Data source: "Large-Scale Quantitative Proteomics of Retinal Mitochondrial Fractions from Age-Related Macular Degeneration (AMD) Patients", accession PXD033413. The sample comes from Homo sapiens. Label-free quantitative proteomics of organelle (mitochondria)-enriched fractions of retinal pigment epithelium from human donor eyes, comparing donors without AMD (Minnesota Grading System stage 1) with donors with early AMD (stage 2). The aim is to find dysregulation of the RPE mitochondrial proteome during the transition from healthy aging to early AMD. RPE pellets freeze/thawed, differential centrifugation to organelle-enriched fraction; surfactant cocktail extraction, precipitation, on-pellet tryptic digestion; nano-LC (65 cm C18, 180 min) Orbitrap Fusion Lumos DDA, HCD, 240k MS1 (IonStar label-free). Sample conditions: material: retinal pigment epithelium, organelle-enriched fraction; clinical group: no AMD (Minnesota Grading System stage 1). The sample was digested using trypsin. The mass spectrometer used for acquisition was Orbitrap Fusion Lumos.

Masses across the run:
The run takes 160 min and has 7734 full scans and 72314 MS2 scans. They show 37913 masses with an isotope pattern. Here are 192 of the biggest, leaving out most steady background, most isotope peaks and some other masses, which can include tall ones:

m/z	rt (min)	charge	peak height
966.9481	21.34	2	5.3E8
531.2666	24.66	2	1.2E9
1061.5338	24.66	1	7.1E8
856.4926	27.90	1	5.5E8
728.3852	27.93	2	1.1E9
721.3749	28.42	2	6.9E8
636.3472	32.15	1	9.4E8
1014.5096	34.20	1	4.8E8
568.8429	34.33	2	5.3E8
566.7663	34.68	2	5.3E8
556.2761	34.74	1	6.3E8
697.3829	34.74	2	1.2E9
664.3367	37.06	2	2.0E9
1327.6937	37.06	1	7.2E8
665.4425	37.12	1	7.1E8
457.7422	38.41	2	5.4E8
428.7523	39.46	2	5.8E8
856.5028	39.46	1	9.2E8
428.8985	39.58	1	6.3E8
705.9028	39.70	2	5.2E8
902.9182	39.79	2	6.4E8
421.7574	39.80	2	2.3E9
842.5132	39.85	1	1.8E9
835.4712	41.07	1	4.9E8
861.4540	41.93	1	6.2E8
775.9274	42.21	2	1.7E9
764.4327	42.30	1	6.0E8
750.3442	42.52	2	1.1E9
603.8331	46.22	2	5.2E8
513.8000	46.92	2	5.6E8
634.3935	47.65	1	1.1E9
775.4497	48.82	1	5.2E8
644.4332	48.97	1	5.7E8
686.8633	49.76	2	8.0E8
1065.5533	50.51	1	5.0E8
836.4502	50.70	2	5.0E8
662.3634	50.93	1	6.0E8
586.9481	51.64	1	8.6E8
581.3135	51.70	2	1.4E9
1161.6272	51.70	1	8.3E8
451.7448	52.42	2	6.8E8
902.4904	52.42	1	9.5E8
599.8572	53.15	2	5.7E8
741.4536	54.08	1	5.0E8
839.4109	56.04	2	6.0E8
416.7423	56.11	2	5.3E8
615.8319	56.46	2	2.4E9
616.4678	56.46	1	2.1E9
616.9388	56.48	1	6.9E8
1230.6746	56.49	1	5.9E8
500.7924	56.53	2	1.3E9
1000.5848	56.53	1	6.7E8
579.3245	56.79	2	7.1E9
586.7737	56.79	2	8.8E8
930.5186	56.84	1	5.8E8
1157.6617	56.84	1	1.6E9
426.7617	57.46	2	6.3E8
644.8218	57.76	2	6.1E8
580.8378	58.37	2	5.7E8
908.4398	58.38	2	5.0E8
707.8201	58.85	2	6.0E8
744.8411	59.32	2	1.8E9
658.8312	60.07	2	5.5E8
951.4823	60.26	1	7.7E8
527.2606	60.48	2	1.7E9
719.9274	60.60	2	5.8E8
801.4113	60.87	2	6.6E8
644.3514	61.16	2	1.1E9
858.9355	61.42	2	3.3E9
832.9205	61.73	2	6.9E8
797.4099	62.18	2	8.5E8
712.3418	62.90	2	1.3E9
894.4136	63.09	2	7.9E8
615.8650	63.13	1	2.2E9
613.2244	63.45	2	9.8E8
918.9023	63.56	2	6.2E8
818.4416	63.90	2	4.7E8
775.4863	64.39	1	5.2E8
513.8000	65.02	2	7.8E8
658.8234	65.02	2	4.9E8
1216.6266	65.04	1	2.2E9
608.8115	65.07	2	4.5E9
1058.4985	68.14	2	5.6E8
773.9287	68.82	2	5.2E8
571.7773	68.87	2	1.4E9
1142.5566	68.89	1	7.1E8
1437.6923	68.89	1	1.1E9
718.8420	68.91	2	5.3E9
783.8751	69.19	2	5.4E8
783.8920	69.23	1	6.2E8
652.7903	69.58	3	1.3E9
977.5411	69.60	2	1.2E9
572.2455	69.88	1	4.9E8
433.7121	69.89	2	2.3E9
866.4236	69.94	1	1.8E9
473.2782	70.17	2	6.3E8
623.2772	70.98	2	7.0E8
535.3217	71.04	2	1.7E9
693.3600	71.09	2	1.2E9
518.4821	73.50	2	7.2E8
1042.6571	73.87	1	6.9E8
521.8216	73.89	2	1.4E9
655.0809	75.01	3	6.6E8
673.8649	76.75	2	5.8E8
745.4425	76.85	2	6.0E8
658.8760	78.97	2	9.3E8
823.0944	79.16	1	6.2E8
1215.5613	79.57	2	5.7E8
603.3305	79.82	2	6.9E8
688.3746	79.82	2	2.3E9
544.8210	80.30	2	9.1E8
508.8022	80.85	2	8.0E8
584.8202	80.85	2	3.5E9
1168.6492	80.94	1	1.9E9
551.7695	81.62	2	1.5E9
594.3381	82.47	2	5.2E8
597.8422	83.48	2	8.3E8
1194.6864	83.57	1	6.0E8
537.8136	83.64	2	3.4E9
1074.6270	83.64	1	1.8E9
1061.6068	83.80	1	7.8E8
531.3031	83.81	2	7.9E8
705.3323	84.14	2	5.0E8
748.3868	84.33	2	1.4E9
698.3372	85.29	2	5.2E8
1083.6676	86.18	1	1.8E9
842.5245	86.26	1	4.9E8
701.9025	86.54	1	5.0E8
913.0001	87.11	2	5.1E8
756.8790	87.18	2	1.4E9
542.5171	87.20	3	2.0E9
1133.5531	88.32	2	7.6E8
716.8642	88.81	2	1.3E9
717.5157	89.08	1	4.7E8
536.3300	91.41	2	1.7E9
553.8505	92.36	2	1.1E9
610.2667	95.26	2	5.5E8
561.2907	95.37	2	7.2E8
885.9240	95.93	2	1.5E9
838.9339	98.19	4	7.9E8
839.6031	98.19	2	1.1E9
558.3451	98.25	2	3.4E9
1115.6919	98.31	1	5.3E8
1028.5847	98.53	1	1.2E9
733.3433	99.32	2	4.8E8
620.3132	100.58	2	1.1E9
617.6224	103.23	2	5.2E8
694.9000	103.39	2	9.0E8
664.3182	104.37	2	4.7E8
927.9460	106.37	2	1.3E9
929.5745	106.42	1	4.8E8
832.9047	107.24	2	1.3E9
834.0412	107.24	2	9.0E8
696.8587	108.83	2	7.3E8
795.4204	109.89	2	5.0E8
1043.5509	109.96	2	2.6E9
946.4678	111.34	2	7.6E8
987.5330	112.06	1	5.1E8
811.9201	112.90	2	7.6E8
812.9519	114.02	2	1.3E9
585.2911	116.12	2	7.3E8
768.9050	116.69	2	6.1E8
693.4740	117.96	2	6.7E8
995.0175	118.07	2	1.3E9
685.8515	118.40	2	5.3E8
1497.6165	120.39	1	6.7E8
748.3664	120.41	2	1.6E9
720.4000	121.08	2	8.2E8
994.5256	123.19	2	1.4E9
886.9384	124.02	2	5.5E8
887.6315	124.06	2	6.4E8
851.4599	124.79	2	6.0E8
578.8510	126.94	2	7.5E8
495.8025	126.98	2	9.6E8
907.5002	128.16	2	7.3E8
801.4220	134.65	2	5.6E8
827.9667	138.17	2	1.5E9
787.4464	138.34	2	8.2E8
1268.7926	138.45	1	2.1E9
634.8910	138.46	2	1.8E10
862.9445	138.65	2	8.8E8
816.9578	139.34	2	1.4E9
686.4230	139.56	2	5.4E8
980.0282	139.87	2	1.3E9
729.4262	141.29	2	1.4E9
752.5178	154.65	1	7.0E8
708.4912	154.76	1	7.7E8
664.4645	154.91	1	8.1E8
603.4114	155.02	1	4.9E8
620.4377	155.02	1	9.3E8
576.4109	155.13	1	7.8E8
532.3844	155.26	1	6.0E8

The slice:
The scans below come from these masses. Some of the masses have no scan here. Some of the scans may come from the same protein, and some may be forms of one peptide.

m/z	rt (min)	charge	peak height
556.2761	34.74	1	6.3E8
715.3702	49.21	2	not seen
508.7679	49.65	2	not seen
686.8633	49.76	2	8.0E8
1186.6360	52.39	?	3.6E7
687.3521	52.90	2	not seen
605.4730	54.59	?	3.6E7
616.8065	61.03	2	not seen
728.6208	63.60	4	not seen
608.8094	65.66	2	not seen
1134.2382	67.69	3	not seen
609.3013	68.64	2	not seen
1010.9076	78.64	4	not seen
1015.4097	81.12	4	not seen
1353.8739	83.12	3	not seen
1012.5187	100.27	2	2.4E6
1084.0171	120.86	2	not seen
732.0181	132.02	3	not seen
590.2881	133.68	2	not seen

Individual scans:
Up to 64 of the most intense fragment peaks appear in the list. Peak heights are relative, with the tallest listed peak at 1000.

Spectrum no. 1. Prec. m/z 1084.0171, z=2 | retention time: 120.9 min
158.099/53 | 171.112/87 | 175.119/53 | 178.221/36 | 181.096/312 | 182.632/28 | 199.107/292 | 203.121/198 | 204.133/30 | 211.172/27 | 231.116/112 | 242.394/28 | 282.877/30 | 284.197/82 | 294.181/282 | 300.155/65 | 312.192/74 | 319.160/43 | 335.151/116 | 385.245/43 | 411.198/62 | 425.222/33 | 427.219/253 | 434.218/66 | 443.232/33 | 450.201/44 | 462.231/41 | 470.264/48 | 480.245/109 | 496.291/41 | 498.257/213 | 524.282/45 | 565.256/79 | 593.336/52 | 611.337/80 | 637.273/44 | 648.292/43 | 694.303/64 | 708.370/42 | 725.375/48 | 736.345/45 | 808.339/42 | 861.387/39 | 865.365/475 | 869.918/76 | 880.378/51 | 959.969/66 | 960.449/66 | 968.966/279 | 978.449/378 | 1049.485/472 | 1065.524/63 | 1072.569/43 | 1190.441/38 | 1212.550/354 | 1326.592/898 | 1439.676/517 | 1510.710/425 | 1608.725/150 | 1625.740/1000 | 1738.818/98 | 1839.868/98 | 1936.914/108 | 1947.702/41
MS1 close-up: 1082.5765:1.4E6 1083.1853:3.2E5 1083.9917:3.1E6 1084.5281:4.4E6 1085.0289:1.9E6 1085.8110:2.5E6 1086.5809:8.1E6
Candidate: MVPTIN[Deamidated]AINYALGNEMVC[Carbamidomethyl]R, secure
Source protein: RPE-retinal G protein-coupled receptor (RGR, P47804)
Peak annotations: internal LG = 171.112, y1+ = 175.119, internal PT-H2O = 181.096, internal PT = 199.107, a2+ = 203.121, b2+ = 231.116, internal PTI-H2O = 294.181, internal IN[Deamidated]A = 300.155, internal PTI = 312.192, y2+ = 335.151, internal PTIN[Deamidated] = 427.219, y3+ = 434.218, internal PTIN[Deamidated]A = 498.257, y4+ = 565.256, internal PTIN[Deamidated]AI = 611.337, y5+ = 694.303, y6+ = 808.339, y7+ = 865.365, y15++ = 869.918, y17-H2O++ = 959.969, y17++ = 968.966, y8+ = 978.449, y9+ = 1049.485, y10+ = 1212.550, y11+ = 1326.592, y12+ = 1439.676, y13+ = 1510.710, y14-NH3+ = 1608.725, y14+ = 1625.740, y15+ = 1738.818, y16+ = 1839.868, y17+ = 1936.914

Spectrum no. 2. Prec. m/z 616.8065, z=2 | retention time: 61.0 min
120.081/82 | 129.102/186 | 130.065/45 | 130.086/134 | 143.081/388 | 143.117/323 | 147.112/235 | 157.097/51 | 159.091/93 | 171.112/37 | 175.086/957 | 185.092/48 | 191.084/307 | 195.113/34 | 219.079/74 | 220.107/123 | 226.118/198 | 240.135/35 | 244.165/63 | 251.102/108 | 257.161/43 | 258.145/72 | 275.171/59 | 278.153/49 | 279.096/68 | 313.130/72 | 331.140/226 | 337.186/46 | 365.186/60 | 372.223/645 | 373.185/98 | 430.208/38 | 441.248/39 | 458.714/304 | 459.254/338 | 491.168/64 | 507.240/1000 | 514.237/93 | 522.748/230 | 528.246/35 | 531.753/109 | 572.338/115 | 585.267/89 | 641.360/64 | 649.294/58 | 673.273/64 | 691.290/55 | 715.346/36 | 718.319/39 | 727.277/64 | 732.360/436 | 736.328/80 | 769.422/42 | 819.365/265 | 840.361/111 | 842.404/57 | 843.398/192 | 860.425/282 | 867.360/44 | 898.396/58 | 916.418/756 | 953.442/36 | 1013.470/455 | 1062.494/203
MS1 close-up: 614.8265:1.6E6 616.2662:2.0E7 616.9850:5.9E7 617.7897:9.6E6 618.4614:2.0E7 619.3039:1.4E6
Candidate: GIW[Oxidation]QC[Carbamidomethyl]LSPQK, probable
Source protein: RPE-retinal G protein-coupled receptor (RGR, P47804)
Peak annotations: y1-H2O+ = 129.102, y1-NH3+ = 130.086, a2+ = 143.117, y1+ = 147.112, imm(W) = 159.091, b2+ = 171.112, y2-H2O+ = 257.161, y2-NH3+ = 258.145, y2+ = 275.171, y3+ = 372.223, b3+ = 373.185, y4-H2O+ = 441.248, y4+ = 459.254, internal W[Oxidation]QC[Carbamidomethyl] = 491.168, y8-H2O++ = 522.748, y8++ = 531.753, y5+ = 572.338, y6-NH3+ = 715.346, y7+ = 860.425, y8+ = 1062.494

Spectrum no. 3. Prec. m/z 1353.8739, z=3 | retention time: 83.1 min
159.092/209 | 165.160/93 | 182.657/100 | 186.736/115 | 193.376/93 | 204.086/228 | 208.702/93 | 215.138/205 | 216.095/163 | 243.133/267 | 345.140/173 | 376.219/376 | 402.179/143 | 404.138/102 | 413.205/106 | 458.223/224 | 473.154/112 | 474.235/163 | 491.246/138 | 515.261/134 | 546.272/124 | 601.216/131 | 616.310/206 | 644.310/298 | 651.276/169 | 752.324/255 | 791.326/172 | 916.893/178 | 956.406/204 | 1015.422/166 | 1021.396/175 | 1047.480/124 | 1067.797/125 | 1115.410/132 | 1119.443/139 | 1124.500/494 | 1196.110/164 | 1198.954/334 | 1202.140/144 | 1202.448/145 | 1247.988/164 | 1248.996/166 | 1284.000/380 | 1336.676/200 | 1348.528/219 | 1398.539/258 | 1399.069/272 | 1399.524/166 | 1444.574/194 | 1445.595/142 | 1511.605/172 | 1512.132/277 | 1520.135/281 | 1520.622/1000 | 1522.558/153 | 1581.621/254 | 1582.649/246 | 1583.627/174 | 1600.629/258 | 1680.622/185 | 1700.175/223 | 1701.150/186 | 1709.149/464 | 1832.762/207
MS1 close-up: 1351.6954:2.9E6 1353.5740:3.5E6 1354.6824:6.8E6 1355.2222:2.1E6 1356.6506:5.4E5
Candidate: LQ[Deamidated]SGAWGC[Carbamidomethyl]C[Carbamidomethyl]PFTQAVC[Carbamidomethyl]C[Carbamidomethyl]EDHIHC[Carbamidomethyl]C[Carbamidomethyl]PAGFTC[Carbamidomethyl]DTQK, favoured; LQSGAWGC[Carbamidomethyl]C[Carbamidomethyl]PFTQ[Deamidated]AVC[Carbamidomethyl]C[Carbamidomethyl]EDHIHC[Carbamidomethyl]C[Carbamidomethyl]PAGFTC[Carbamidomethyl]DTQK, outside chance
Same sequence; the site is what is uncertain.
Source protein: Progranulin (GRN, P28799), if the peptide is right
Peak annotations (first sequence): imm(W) = 159.092, a2+ = 215.138, b2+ = 243.133, internal DTQ = 345.140, y3+ = 376.219, internal SGAW = 402.179, internal WGC[Carbamidomethyl] = 404.138, b5+ = 458.223, internal PFTQ = 474.235, y4+ = 491.246, a6+ = 616.310, b6+ = 644.310, y5+ = 651.276, y6+ = 752.324, y13++ = 791.326, y8+ = 956.406, b9+ = 1021.396, y10+ = 1124.500, y20++ = 1247.988, b12-H2O+ = 1348.528, y12+ = 1444.574, y25-NH3++ = 1511.605, y25++ = 1520.135, y13+ = 1581.621, y28-NH3++ = 1700.175

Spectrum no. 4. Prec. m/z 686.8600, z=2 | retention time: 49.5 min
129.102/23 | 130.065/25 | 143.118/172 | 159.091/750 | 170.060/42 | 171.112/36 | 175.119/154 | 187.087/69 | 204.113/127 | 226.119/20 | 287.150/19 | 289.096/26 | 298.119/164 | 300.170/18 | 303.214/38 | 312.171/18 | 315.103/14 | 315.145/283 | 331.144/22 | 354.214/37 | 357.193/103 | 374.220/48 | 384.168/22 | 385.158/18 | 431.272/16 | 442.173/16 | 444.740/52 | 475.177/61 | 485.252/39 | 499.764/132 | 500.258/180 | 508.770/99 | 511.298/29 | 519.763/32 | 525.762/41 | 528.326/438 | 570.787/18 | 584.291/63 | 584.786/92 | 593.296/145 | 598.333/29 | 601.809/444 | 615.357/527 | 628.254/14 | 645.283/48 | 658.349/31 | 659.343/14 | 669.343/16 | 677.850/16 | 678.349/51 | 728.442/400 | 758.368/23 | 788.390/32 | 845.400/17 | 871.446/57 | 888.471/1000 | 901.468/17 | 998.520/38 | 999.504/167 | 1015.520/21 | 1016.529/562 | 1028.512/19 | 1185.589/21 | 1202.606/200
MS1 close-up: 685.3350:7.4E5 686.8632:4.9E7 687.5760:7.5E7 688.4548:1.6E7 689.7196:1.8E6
Against scan 2, this peptide measures about 140.11 Da heavier. Recurring here: that scan's b2+. Moved by the same mass, divided by the ion's charge: that scan's y8+ to 1202.606 (y9+ here), y8++ to 601.809 (y9++ here).
Candidate: GIWQC[Carbamidomethyl]LSPQKR, secure
Source protein: RPE-retinal G protein-coupled receptor (RGR, P47804)
Peak annotations: a2+ = 143.118, imm(W) = 159.091, b2+ = 171.112, y1+ = 175.119, internal PQ = 226.119, internal WQ-CO = 287.150, internal QC[Carbamidomethyl] = 289.096, internal IW = 300.170, y2+ = 303.214, internal WQ = 315.145, internal PQK = 354.214, b3+ = 357.193, y3+ = 431.272, y7++ = 444.740, internal WQC[Carbamidomethyl] = 475.177, b4+ = 485.252, y8-H2O++ = 499.764, y8-NH3++ = 500.258, y8++ = 508.770, y4-NH3+ = 511.298, y4+ = 528.326, y9-NH3++ = 593.296, y5-NH3+ = 598.333, y9++ = 601.809, y5+ = 615.357, b5-NH3+ = 628.254, b5+ = 645.283, y10++ = 658.349, prec-H2O++ = 677.850, prec-NH3++ = 678.349, y6+ = 728.442, b6+ = 758.368, b7+ = 845.400, y7-NH3+ = 871.446, y7+ = 888.471, y8-H2O+ = 998.520, y8-NH3+ = 999.504, y8+ = 1016.529, y9-NH3+ = 1185.589, y9+ = 1202.606

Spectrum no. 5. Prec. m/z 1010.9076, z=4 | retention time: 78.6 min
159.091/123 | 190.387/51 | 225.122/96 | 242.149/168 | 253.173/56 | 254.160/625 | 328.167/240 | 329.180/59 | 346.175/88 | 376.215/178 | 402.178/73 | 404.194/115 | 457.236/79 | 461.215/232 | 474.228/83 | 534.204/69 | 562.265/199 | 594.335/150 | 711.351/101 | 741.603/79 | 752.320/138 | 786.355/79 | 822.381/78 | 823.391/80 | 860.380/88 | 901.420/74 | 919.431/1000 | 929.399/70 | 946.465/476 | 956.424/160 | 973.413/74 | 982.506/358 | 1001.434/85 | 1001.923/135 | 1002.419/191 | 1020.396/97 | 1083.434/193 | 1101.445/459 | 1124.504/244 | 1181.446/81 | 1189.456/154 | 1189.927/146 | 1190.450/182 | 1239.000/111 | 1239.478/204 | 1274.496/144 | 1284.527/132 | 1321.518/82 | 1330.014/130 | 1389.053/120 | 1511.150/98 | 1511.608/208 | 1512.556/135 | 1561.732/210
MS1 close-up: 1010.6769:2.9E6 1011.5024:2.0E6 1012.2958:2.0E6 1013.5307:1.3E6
Candidate: LQSGAWGC[Carbamidomethyl]C[Carbamidomethyl]PFTQAVC[Carbamidomethyl]C[Carbamidomethyl]ED[Dehydrated]HIHC[Carbamidomethyl]C[Carbamidomethyl]PAGFTC[Carbamidomethyl]DTQK, outside chance
Source protein: Progranulin (GRN, P28799), if the peptide is right
Peak annotations: imm(W) = 159.091, b2-NH3+ = 225.122, b2+ = 242.149, internal PFT-H2O = 328.167, b3+ = 329.180, internal PFT = 346.175, y3+ = 376.215, internal SGAW = 402.178, b5+ = 457.236, y4-NH3+ = 474.228, y6+ = 752.320, b8+ = 860.380, y8+ = 956.424, b9+ = 1020.396, y10+ = 1124.504, y19++ = 1189.456, y20++ = 1239.000, y21++ = 1274.496, y11+ = 1284.527, y22-NH3++ = 1330.014, y23++ = 1389.053

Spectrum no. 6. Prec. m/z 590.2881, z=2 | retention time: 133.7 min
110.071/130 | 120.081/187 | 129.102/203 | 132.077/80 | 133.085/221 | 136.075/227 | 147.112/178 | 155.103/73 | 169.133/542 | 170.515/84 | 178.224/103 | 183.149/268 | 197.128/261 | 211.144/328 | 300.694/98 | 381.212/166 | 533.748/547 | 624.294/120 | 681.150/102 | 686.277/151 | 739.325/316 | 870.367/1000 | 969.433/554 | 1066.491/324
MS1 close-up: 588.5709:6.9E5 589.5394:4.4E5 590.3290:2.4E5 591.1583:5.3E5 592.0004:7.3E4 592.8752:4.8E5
Candidate: LPVMDQDYAK, secure
Source protein: ER membrane protein complex subunit 1 (EMC1, Q8N766)
Peak annotations: y1-H2O+ = 129.102, imm(Y) = 136.075, y1+ = 147.112, internal PV-CO = 169.133, a2+ = 183.149, internal PV = 197.128, b2+ = 211.144, y3+ = 381.212, y9++ = 533.748, y5+ = 624.294, internal PVMDQD = 686.277, y6+ = 739.325, y7+ = 870.367, y8+ = 969.433, y9+ = 1066.491

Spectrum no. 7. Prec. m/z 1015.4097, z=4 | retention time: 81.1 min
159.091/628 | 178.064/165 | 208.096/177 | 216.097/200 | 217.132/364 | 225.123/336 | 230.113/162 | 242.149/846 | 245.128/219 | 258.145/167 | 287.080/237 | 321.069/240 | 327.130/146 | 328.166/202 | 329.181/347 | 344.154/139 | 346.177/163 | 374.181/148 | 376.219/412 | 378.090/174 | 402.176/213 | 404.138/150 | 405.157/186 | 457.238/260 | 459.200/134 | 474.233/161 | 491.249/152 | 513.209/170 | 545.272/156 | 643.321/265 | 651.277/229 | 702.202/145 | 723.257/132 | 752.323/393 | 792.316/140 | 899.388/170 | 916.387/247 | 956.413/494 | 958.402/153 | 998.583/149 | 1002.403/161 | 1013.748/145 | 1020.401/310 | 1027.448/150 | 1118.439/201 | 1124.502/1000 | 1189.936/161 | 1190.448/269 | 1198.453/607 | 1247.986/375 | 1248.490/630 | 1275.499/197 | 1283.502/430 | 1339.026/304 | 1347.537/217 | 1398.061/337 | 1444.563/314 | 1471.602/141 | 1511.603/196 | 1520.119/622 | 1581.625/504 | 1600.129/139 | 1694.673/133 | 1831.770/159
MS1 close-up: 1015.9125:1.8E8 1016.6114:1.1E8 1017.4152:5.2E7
Candidate: LQSGAWGC[Carbamidomethyl]C[Carbamidomethyl]PFTQAVC[Carbamidomethyl]C[Carbamidomethyl]EDHIHC[Carbamidomethyl]C[Carbamidomethyl]PAGFTC[Carbamidomethyl]DTQK, secure
Source protein: Progranulin (GRN, P28799)
Peak annotations: imm(W) = 159.091, internal QS = 216.097, internal PF-CO = 217.132, b2-NH3+ = 225.123, internal TQ = 230.113, b2+ = 242.149, internal PF = 245.128, y2-NH3+ = 258.145, internal C[Carbamidomethyl]C[Carbamidomethyl] = 321.069, internal PFT-H2O = 328.166, b3+ = 329.181, internal QSGA = 344.154, internal PFT = 346.177, y3+ = 376.219, internal GC[Carbamidomethyl]C[Carbamidomethyl] = 378.090, internal SGAW = 402.176, internal WGC[Carbamidomethyl] = 404.138, internal C[Carbamidomethyl]PF = 405.157, b5+ = 457.238, internal QAVC[Carbamidomethyl] = 459.200, internal PFTQ = 474.233, y4+ = 491.249, internal PFTQA = 545.272, b6+ = 643.321, y5+ = 651.277, y6+ = 752.323, y7+ = 899.388, y15++ = 916.387, y8+ = 956.413, b9-H2O+ = 1002.403, y25+++ = 1013.748, b9+ = 1020.401, y9+ = 1027.448, y18++ = 1118.439, y10+ = 1124.502, y19-NH3++ = 1189.936, y19++ = 1198.453, y20++ = 1247.986, y20++ isotope = 1248.490, y21++ = 1283.502, y22-NH3++ = 1339.026, y22++ = 1347.537, y23++ = 1398.061, y12+ = 1444.563, y24++ = 1471.602, y25-NH3++ = 1511.603, y25++ = 1520.119, y13+ = 1581.625, y26++ = 1600.129, y15+ = 1831.770

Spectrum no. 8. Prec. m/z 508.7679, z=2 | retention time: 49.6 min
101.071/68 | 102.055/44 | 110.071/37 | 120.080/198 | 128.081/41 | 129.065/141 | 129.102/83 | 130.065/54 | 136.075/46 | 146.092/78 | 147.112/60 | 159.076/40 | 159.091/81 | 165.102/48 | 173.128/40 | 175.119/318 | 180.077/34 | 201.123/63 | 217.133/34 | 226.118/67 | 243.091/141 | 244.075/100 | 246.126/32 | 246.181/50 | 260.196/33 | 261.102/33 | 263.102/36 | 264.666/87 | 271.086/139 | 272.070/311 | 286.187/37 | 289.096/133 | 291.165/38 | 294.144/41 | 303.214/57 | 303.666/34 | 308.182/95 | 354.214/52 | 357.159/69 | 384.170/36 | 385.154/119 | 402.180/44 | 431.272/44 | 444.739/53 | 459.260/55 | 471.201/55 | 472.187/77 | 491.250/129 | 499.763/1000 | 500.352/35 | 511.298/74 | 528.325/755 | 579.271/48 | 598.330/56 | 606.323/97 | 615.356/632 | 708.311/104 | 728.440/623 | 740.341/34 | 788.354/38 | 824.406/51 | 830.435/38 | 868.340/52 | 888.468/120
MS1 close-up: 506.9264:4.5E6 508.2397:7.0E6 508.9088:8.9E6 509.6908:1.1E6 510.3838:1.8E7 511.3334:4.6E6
Against scan 4, this peptide measures about 356.18 Da lighter. Shared peaks include scan 4's y1+, y2+, y3+, y4+, y5+, y6+, y7+ and y7++. Shifted by that mass: scan 4's b5+ to 289.096 (b2+ here), b6+ to 402.180 (b3+ here).
Candidate: QC[Carbamidomethyl]LSPQKR, secure
Source protein: RPE-retinal G protein-coupled receptor (RGR, P47804)
Peak annotations: a1+ = 101.071, internal LS-CO = 173.128, y1+ = 175.119, internal LS = 201.123, internal PQ = 226.118, a2+ = 261.102, y4++ = 264.666, b2-H2O+ = 271.086, b2-NH3+ = 272.070, y2-NH3+ = 286.187, b2+ = 289.096, y2+ = 303.214, y5++ = 308.182, internal PQK = 354.214, b3-H2O+ = 384.170, b3-NH3+ = 385.154, b3+ = 402.180, y3+ = 431.272, y7++ = 444.739, b4-H2O+ = 471.201, b4-NH3+ = 472.187, prec-H2O++ = 499.763, y4-NH3+ = 511.298, y4+ = 528.325, y5-NH3+ = 598.330, y5+ = 615.356, y6+ = 728.440, b7-H2O+ = 824.406, y7+ = 888.468

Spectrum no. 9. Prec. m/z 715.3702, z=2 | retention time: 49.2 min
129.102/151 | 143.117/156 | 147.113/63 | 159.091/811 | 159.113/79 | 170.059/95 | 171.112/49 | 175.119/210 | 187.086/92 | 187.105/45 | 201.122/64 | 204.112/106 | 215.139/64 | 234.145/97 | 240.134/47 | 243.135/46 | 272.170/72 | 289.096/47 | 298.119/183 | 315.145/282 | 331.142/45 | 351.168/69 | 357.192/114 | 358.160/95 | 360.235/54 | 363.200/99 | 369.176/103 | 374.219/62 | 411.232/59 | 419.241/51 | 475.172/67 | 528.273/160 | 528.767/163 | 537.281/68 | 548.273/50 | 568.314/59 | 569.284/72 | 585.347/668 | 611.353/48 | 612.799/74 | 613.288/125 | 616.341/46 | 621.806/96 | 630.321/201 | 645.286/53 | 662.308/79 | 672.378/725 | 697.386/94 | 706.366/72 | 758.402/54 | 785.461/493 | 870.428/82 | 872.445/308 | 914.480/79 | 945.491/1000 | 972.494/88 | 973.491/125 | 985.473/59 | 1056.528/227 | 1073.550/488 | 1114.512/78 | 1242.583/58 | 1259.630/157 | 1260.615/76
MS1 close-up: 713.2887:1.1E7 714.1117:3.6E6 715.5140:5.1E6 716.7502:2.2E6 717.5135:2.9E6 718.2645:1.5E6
Relative to scan 4, this peptide measures about 57.02 Da heavier. Recurring here: scan 4's b2+, b3+, b5+ and y1+. Shifted by that mass: that scan's y2+ to 360.235, y4+ to 585.347, y5+ to 672.378, y6+ to 785.461, y7+ to 945.491.
Candidate: GIWQC[Carbamidomethyl]LSPQK[Carbamidomethyl]R, probable
Source protein: RPE-retinal G protein-coupled receptor (RGR, P47804)
Peak annotations: a2+ = 143.117, imm(W) = 159.091, b2+ = 171.112, y1+ = 175.119, internal LS = 201.122, internal QC[Carbamidomethyl] = 289.096, internal WQ = 315.145, b3+ = 357.192, y2+ = 360.235, internal PQK[Carbamidomethyl] = 411.232, internal WQC[Carbamidomethyl] = 475.172, y8-H2O++ = 528.273, y8-NH3++ = 528.767, y8++ = 537.281, y4-NH3+ = 568.314, y4+ = 585.347, y9-NH3++ = 621.806, y9++ = 630.321, b5+ = 645.286, y5+ = 672.378, prec-H2O++ = 706.366, y6+ = 785.461, y7+ = 945.491, y8-NH3+ = 1056.528, y8+ = 1073.550, y9+ = 1259.630

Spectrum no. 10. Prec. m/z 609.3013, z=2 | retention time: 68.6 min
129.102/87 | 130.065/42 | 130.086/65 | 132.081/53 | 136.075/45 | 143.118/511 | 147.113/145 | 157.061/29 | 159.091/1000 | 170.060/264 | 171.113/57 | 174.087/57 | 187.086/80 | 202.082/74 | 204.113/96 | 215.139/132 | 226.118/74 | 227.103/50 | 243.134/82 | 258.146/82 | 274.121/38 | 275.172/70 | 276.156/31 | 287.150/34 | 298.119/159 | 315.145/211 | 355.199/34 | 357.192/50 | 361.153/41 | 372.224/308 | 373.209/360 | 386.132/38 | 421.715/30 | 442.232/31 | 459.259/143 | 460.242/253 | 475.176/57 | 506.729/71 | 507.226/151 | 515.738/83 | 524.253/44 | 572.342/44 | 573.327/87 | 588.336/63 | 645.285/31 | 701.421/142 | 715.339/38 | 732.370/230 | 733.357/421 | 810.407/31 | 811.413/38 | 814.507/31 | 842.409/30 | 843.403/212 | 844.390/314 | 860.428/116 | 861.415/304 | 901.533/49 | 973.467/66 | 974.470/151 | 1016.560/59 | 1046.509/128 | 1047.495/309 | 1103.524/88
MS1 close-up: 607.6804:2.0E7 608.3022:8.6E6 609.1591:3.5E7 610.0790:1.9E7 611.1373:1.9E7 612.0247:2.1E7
Compared with scan 2, this peptide measures about 15.01 Da lighter. Shared peaks include scan 2's b2+ and y1+. Moved by the same mass, divided by the ion's charge: scan 2's y8+ to 1047.495, y8++ to 524.253.
Candidate: GIWQC[Carbamidomethyl]LSPQ[Deamidated]K, probable
Source protein: RPE-retinal G protein-coupled receptor (RGR, P47804)
Peak annotations: y1-H2O+ = 129.102, y1-NH3+ = 130.086, a2+ = 143.118, y1+ = 147.113, imm(W) = 159.091, b2+ = 171.113, internal PQ[Deamidated] = 227.103, y2-H2O+ = 258.146, internal C[Carbamidomethyl]L = 274.121, y2+ = 276.156, internal WQ-CO = 287.150, internal WQ = 315.145, y3-H2O+ = 355.199, b3+ = 357.192, internal C[Carbamidomethyl]LS = 361.153, y3+ = 373.209, y4-H2O+ = 442.232, y4+ = 460.242, internal WQC[Carbamidomethyl] = 475.176, y8-NH3++ = 515.738, y8++ = 524.253, y5+ = 573.327, b5+ = 645.285, y6-H2O+ = 715.339, y6+ = 733.357, y7-H2O+ = 843.403, y7-NH3+ = 844.390, y7+ = 861.415, y8+ = 1047.495

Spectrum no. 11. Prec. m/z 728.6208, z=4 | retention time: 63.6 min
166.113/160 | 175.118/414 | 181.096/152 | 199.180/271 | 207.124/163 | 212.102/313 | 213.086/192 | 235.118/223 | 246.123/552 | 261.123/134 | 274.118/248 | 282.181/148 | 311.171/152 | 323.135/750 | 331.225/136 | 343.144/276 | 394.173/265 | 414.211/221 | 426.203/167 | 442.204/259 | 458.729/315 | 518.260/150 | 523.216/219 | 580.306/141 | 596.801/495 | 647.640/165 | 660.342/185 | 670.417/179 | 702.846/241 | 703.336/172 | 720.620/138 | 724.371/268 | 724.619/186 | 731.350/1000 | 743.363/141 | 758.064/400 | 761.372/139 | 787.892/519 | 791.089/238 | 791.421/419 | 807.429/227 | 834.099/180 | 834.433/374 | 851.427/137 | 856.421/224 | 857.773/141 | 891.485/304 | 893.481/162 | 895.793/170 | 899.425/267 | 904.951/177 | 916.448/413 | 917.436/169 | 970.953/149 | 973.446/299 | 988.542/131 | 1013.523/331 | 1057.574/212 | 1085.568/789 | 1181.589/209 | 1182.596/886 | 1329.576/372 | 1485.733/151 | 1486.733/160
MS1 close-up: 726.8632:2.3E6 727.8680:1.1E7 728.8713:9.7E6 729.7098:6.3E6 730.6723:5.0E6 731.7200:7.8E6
Candidate: EPNAEVPRPIPHIGPDYIPTEEERR, secure
Source protein: OCIA domain-containing protein 1 (OCIAD1, Q9NX40)
Peak annotations: y2++ = 166.113, y1+ = 175.118, internal PH-CO = 207.124, internal PN = 212.102, internal PD = 213.086, internal PH = 235.118, b3-H2O+ = 323.135, b4-H2O+ = 394.173, y7++ = 458.729, b5-H2O+ = 523.216, y9++ = 596.801, b12-H2O++ = 660.342, y11++ = 702.846, prec-NH3++++ = 724.371, prec-NH3++++ isotope = 724.619, y12++ = 731.350, y19+++ = 758.064, y13++ = 787.892, y20+++ = 791.089, y20+++ isotope = 791.421, y21+++ = 834.099, y21+++ isotope = 834.433, b16-H2O++ = 851.427, y14++ = 856.421, y22+++ = 857.773, y23+++ = 895.793, y7-NH3+ = 899.425, y15++ = 904.951, y7+ = 916.448, b10-H2O+ = 1085.568

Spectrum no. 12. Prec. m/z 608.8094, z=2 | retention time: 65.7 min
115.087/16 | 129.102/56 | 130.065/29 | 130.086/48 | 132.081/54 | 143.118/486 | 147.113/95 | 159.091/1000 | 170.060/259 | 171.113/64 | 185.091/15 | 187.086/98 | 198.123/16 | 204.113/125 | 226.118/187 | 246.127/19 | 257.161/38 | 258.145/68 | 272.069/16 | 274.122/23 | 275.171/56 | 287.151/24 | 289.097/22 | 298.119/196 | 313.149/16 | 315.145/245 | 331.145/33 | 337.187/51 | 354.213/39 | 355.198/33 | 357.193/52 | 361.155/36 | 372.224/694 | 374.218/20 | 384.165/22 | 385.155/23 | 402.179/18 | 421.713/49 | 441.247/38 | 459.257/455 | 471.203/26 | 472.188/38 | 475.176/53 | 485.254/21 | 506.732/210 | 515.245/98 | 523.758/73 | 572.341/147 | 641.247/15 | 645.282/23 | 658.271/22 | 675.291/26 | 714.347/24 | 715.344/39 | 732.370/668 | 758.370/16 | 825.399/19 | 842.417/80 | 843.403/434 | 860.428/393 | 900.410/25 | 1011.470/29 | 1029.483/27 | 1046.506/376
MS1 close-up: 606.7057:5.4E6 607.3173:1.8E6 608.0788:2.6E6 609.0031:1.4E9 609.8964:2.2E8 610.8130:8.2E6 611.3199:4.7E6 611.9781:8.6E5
Relative to scan 10, this peptide measures about 0.98 Da lighter. The peaks in common include that scan's b2+, b3+, b5+ and y1+. Shifted by that mass: scan 10's y2+ to 275.171, y3+ to 372.224, y4+ to 459.257, y5+ to 572.341, y6+ to 732.370.
Candidate: GIWQC[Carbamidomethyl]LSPQK, secure
Source protein: RPE-retinal G protein-coupled receptor (RGR, P47804)
Peak annotations: y1-H2O+ = 129.102, y1-NH3+ = 130.086, a2+ = 143.118, y1+ = 147.113, imm(W) = 159.091, b2+ = 171.113, internal SP = 185.091, internal PQ-CO = 198.123, internal PQ = 226.118, internal C[Carbamidomethyl]L-CO = 246.127, y2-H2O+ = 257.161, y2-NH3+ = 258.145, internal C[Carbamidomethyl]L = 274.122, y2+ = 275.171, internal WQ-CO = 287.151, internal QC[Carbamidomethyl] = 289.097, internal SPQ = 313.149, internal WQ = 315.145, y3-H2O+ = 354.213, y3-NH3+ = 355.198, b3+ = 357.193, internal C[Carbamidomethyl]LS = 361.155, y3+ = 372.224, internal QC[Carbamidomethyl]L = 402.179, y7-H2O++ = 421.713, y4-H2O+ = 441.247, y4+ = 459.257, internal WQC[Carbamidomethyl] = 475.176, b4+ = 485.254, y8-NH3++ = 515.245, y8++ = 523.758, y5+ = 572.341, b5+ = 645.282, y6-NH3+ = 715.344, y6+ = 732.370, b6+ = 758.370, y7-H2O+ = 842.417, y7-NH3+ = 843.403, y7+ = 860.428, y8-NH3+ = 1029.483, y8+ = 1046.506

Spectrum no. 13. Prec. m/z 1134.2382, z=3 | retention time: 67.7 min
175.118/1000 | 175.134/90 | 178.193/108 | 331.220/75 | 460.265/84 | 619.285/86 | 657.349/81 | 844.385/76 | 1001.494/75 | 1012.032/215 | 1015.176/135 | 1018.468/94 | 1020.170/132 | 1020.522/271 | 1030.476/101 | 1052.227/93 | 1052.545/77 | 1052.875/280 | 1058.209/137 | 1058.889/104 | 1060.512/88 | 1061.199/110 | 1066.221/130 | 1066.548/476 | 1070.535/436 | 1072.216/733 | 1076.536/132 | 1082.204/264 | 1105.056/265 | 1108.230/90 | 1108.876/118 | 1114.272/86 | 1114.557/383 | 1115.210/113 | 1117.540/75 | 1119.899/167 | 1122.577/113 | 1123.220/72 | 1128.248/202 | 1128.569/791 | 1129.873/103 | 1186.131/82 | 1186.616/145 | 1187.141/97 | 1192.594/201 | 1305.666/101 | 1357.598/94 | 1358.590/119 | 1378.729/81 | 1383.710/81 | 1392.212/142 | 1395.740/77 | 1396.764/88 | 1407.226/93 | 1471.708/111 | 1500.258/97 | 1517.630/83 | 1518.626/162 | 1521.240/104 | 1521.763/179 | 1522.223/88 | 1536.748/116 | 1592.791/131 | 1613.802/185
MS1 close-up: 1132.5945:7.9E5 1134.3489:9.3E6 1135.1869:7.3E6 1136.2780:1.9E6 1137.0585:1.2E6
Candidate: ADFREPNAEVPRPIPHIGPDYIPTEEERR, probable
Source protein: OCIA domain-containing protein 1 (OCIAD1, Q9NX40)
Peak annotations: y1+ = 175.118, y2+ = 331.220, y3+ = 460.265, b5+ = 619.285, y17-NH3++ = 1001.494, b9+ = 1030.476, y27+++ = 1072.216, b20++ = 1105.056, prec-H2O+++ = 1128.248, prec-NH3+++ = 1128.569, y20++ = 1186.131, b21++ = 1186.616, y9+ = 1192.594, b28++ = 1613.802

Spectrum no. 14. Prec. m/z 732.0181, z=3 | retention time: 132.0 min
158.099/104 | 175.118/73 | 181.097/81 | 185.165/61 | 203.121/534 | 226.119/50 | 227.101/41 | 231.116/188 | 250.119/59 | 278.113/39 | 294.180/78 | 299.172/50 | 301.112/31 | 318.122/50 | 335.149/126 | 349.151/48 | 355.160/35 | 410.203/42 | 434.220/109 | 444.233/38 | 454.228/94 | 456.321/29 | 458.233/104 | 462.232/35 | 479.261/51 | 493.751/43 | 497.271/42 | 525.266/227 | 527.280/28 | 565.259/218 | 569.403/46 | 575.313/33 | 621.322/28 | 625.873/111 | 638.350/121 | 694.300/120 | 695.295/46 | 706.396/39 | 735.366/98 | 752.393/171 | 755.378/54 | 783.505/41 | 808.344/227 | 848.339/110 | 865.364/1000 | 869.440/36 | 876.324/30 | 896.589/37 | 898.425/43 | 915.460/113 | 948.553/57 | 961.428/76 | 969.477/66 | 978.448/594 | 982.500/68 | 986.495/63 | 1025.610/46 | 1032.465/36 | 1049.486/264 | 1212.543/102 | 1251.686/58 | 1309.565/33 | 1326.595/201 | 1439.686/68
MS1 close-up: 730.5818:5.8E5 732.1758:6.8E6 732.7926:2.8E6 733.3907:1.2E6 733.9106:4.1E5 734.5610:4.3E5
Against scan 1, the neutral mass is about 27.01 Da heavier. The peaks in common include scan 1's y5+, y6+, y7+, y8+, y9+, y10+, y11+ and y12+.
Candidate: MVPT[Formyl]INAINYALGNEMVC[Carbamidomethyl]R, favoured
Source protein: RPE-retinal G protein-coupled receptor (RGR, P47804), if the peptide is right
Peak annotations: y1+ = 175.118, a2+ = 203.121, internal PT[Formyl] = 227.101, b2+ = 231.116, internal NY-CO = 250.119, internal NY = 278.113, internal INA = 299.172, internal GNE = 301.112, y2-NH3+ = 318.122, y2+ = 335.149, internal NYA = 349.151, y3+ = 434.220, internal PT[Formyl]IN = 454.228, internal AINY = 462.232, internal PT[Formyl]INA = 525.266, y4+ = 565.259, internal PT[Formyl]INAI = 638.350, y5+ = 694.300, b7+ = 755.378, y6+ = 808.344, y7-NH3+ = 848.339, y7+ = 865.364, y8-NH3+ = 961.428, y8+ = 978.448, b9+ = 982.500, y9-NH3+ = 1032.465, y9+ = 1049.486, y10+ = 1212.543, y11-NH3+ = 1309.565, y11+ = 1326.595, y12+ = 1439.686

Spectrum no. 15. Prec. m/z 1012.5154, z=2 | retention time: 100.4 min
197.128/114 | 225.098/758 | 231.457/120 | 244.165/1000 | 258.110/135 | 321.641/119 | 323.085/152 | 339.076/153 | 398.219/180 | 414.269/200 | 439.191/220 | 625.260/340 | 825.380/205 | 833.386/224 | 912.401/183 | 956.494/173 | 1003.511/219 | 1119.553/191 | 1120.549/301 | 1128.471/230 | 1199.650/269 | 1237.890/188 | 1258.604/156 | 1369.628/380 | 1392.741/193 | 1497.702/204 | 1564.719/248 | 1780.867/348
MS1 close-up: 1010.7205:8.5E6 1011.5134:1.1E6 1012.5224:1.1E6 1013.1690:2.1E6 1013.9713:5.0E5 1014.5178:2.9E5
Candidate: HSVDGESLSSELQQLGLPK, secure
Source protein: COMM domain-containing protein 4 (COMMD4, Q9H0A8)
Peak annotations: b2+ = 225.098, y2+ = 244.165, y4+ = 414.269, b4+ = 439.191, b6+ = 625.260, b8+ = 825.380, b9+ = 912.401, prec-H2O++ = 1003.511, b11+ = 1128.471, y11+ = 1199.650, b13+ = 1369.628, b14+ = 1497.702, b17+ = 1780.867

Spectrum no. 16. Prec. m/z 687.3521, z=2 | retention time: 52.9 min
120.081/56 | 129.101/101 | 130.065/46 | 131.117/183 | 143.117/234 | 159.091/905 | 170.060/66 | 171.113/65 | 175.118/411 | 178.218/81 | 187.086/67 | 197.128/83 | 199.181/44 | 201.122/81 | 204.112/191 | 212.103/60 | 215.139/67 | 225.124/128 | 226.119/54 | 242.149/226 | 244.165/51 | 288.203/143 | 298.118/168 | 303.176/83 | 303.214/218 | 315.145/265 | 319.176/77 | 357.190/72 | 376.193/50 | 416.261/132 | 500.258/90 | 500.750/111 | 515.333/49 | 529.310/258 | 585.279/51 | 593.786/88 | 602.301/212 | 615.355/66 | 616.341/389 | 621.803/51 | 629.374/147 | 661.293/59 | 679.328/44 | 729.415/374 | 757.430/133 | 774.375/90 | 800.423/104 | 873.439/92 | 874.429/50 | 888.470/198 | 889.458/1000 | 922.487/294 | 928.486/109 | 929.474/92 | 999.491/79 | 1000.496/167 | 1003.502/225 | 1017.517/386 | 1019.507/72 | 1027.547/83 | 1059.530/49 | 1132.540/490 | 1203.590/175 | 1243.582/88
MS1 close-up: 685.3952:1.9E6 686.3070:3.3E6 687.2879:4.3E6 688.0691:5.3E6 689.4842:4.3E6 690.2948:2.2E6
Against scan 4, this peptide measures about 0.98 Da heavier. The peaks in common include scan 4's b2+, b3+, y1+ and y2+. Moved by the same mass: scan 4's y4+ to 529.310, y5+ to 616.341, y6+ to 729.415, y7+ to 889.458, y8+ to 1017.517.
Candidate: GIWQC[Carbamidomethyl]LSPQ[Deamidated]KR, secure
Source protein: RPE-retinal G protein-coupled receptor (RGR, P47804)
Peak annotations: a2+ = 143.117, imm(W) = 159.091, b2+ = 171.113, y1+ = 175.118, internal LS = 201.122, y2+ = 303.214, internal WQ = 315.145, b3+ = 357.190, y8-H2O++ = 500.258, y8-NH3++ = 500.750, y4+ = 529.310, y9-NH3++ = 593.786, y9++ = 602.301, y5+ = 616.341, y6+ = 729.415, y7+ = 889.458, y8-H2O+ = 999.491, y8-NH3+ = 1000.496, y8+ = 1017.517, y9+ = 1203.590

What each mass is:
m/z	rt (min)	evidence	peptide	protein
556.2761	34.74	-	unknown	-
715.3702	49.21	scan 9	GIWQC[Carbamidomethyl]LSPQK[Carbamidomethyl]R	RGR
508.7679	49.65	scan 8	QC[Carbamidomethyl]LSPQKR	RGR
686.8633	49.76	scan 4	GIWQC[Carbamidomethyl]LSPQKR	RGR
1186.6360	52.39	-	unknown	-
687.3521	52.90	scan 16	GIWQC[Carbamidomethyl]LSPQ[Deamidated]KR	RGR
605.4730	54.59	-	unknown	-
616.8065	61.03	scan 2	GIW[Oxidation]QC[Carbamidomethyl]LSPQK	RGR
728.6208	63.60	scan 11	EPNAEVPRPIPHIGPDYIPTEEERR	OCIAD1
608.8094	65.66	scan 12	GIWQC[Carbamidomethyl]LSPQK	RGR
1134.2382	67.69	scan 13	ADFREPNAEVPRPIPHIGPDYIPTEEERR	OCIAD1
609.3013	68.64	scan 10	GIWQC[Carbamidomethyl]LSPQ[Deamidated]K	RGR
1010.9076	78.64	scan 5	LQSGAWGC[Carbamidomethyl]C[Carbamidomethyl]PFTQAVC[Carbamidomethyl]C[Carbamidomethyl]ED[Dehydrated]HIHC[Carbamidomethyl]C[Carbamidomethyl]PAGFTC[Carbamidomethyl]DTQK (only a guess)	GRN, if the peptide is right
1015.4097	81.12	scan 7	LQSGAWGC[Carbamidomethyl]C[Carbamidomethyl]PFTQAVC[Carbamidomethyl]C[Carbamidomethyl]EDHIHC[Carbamidomethyl]C[Carbamidomethyl]PAGFTC[Carbamidomethyl]DTQK	GRN
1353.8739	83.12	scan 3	LQ[Deamidated]SGAWGC[Carbamidomethyl]C[Carbamidomethyl]PFTQAVC[Carbamidomethyl]C[Carbamidomethyl]EDHIHC[Carbamidomethyl]C[Carbamidomethyl]PAGFTC[Carbamidomethyl]DTQK (uncertain)	GRN, if the peptide is right
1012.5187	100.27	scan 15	HSVDGESLSSELQQLGLPK	COMMD4
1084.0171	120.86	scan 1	MVPTIN[Deamidated]AINYALGNEMVC[Carbamidomethyl]R	RGR
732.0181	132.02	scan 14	MVPT[Formyl]INAINYALGNEMVC[Carbamidomethyl]R (uncertain)	RGR, if the peptide is right
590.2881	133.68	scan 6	LPVMDQDYAK	EMC1

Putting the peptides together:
- Scans 1, 2, 4, 8, 9, 10, 12 and 16: 4 peptides of RPE-retinal G protein-coupled receptor (RGR, P47804). These scans cover residues 256-285 of its 291 residues. Scan 14 may belong here too.
- Scans 11 and 13: 2 peptides of OCIA domain-containing protein 1 (OCIAD1, Q9NX40). These scans cover residues 5-33 of its 245 residues.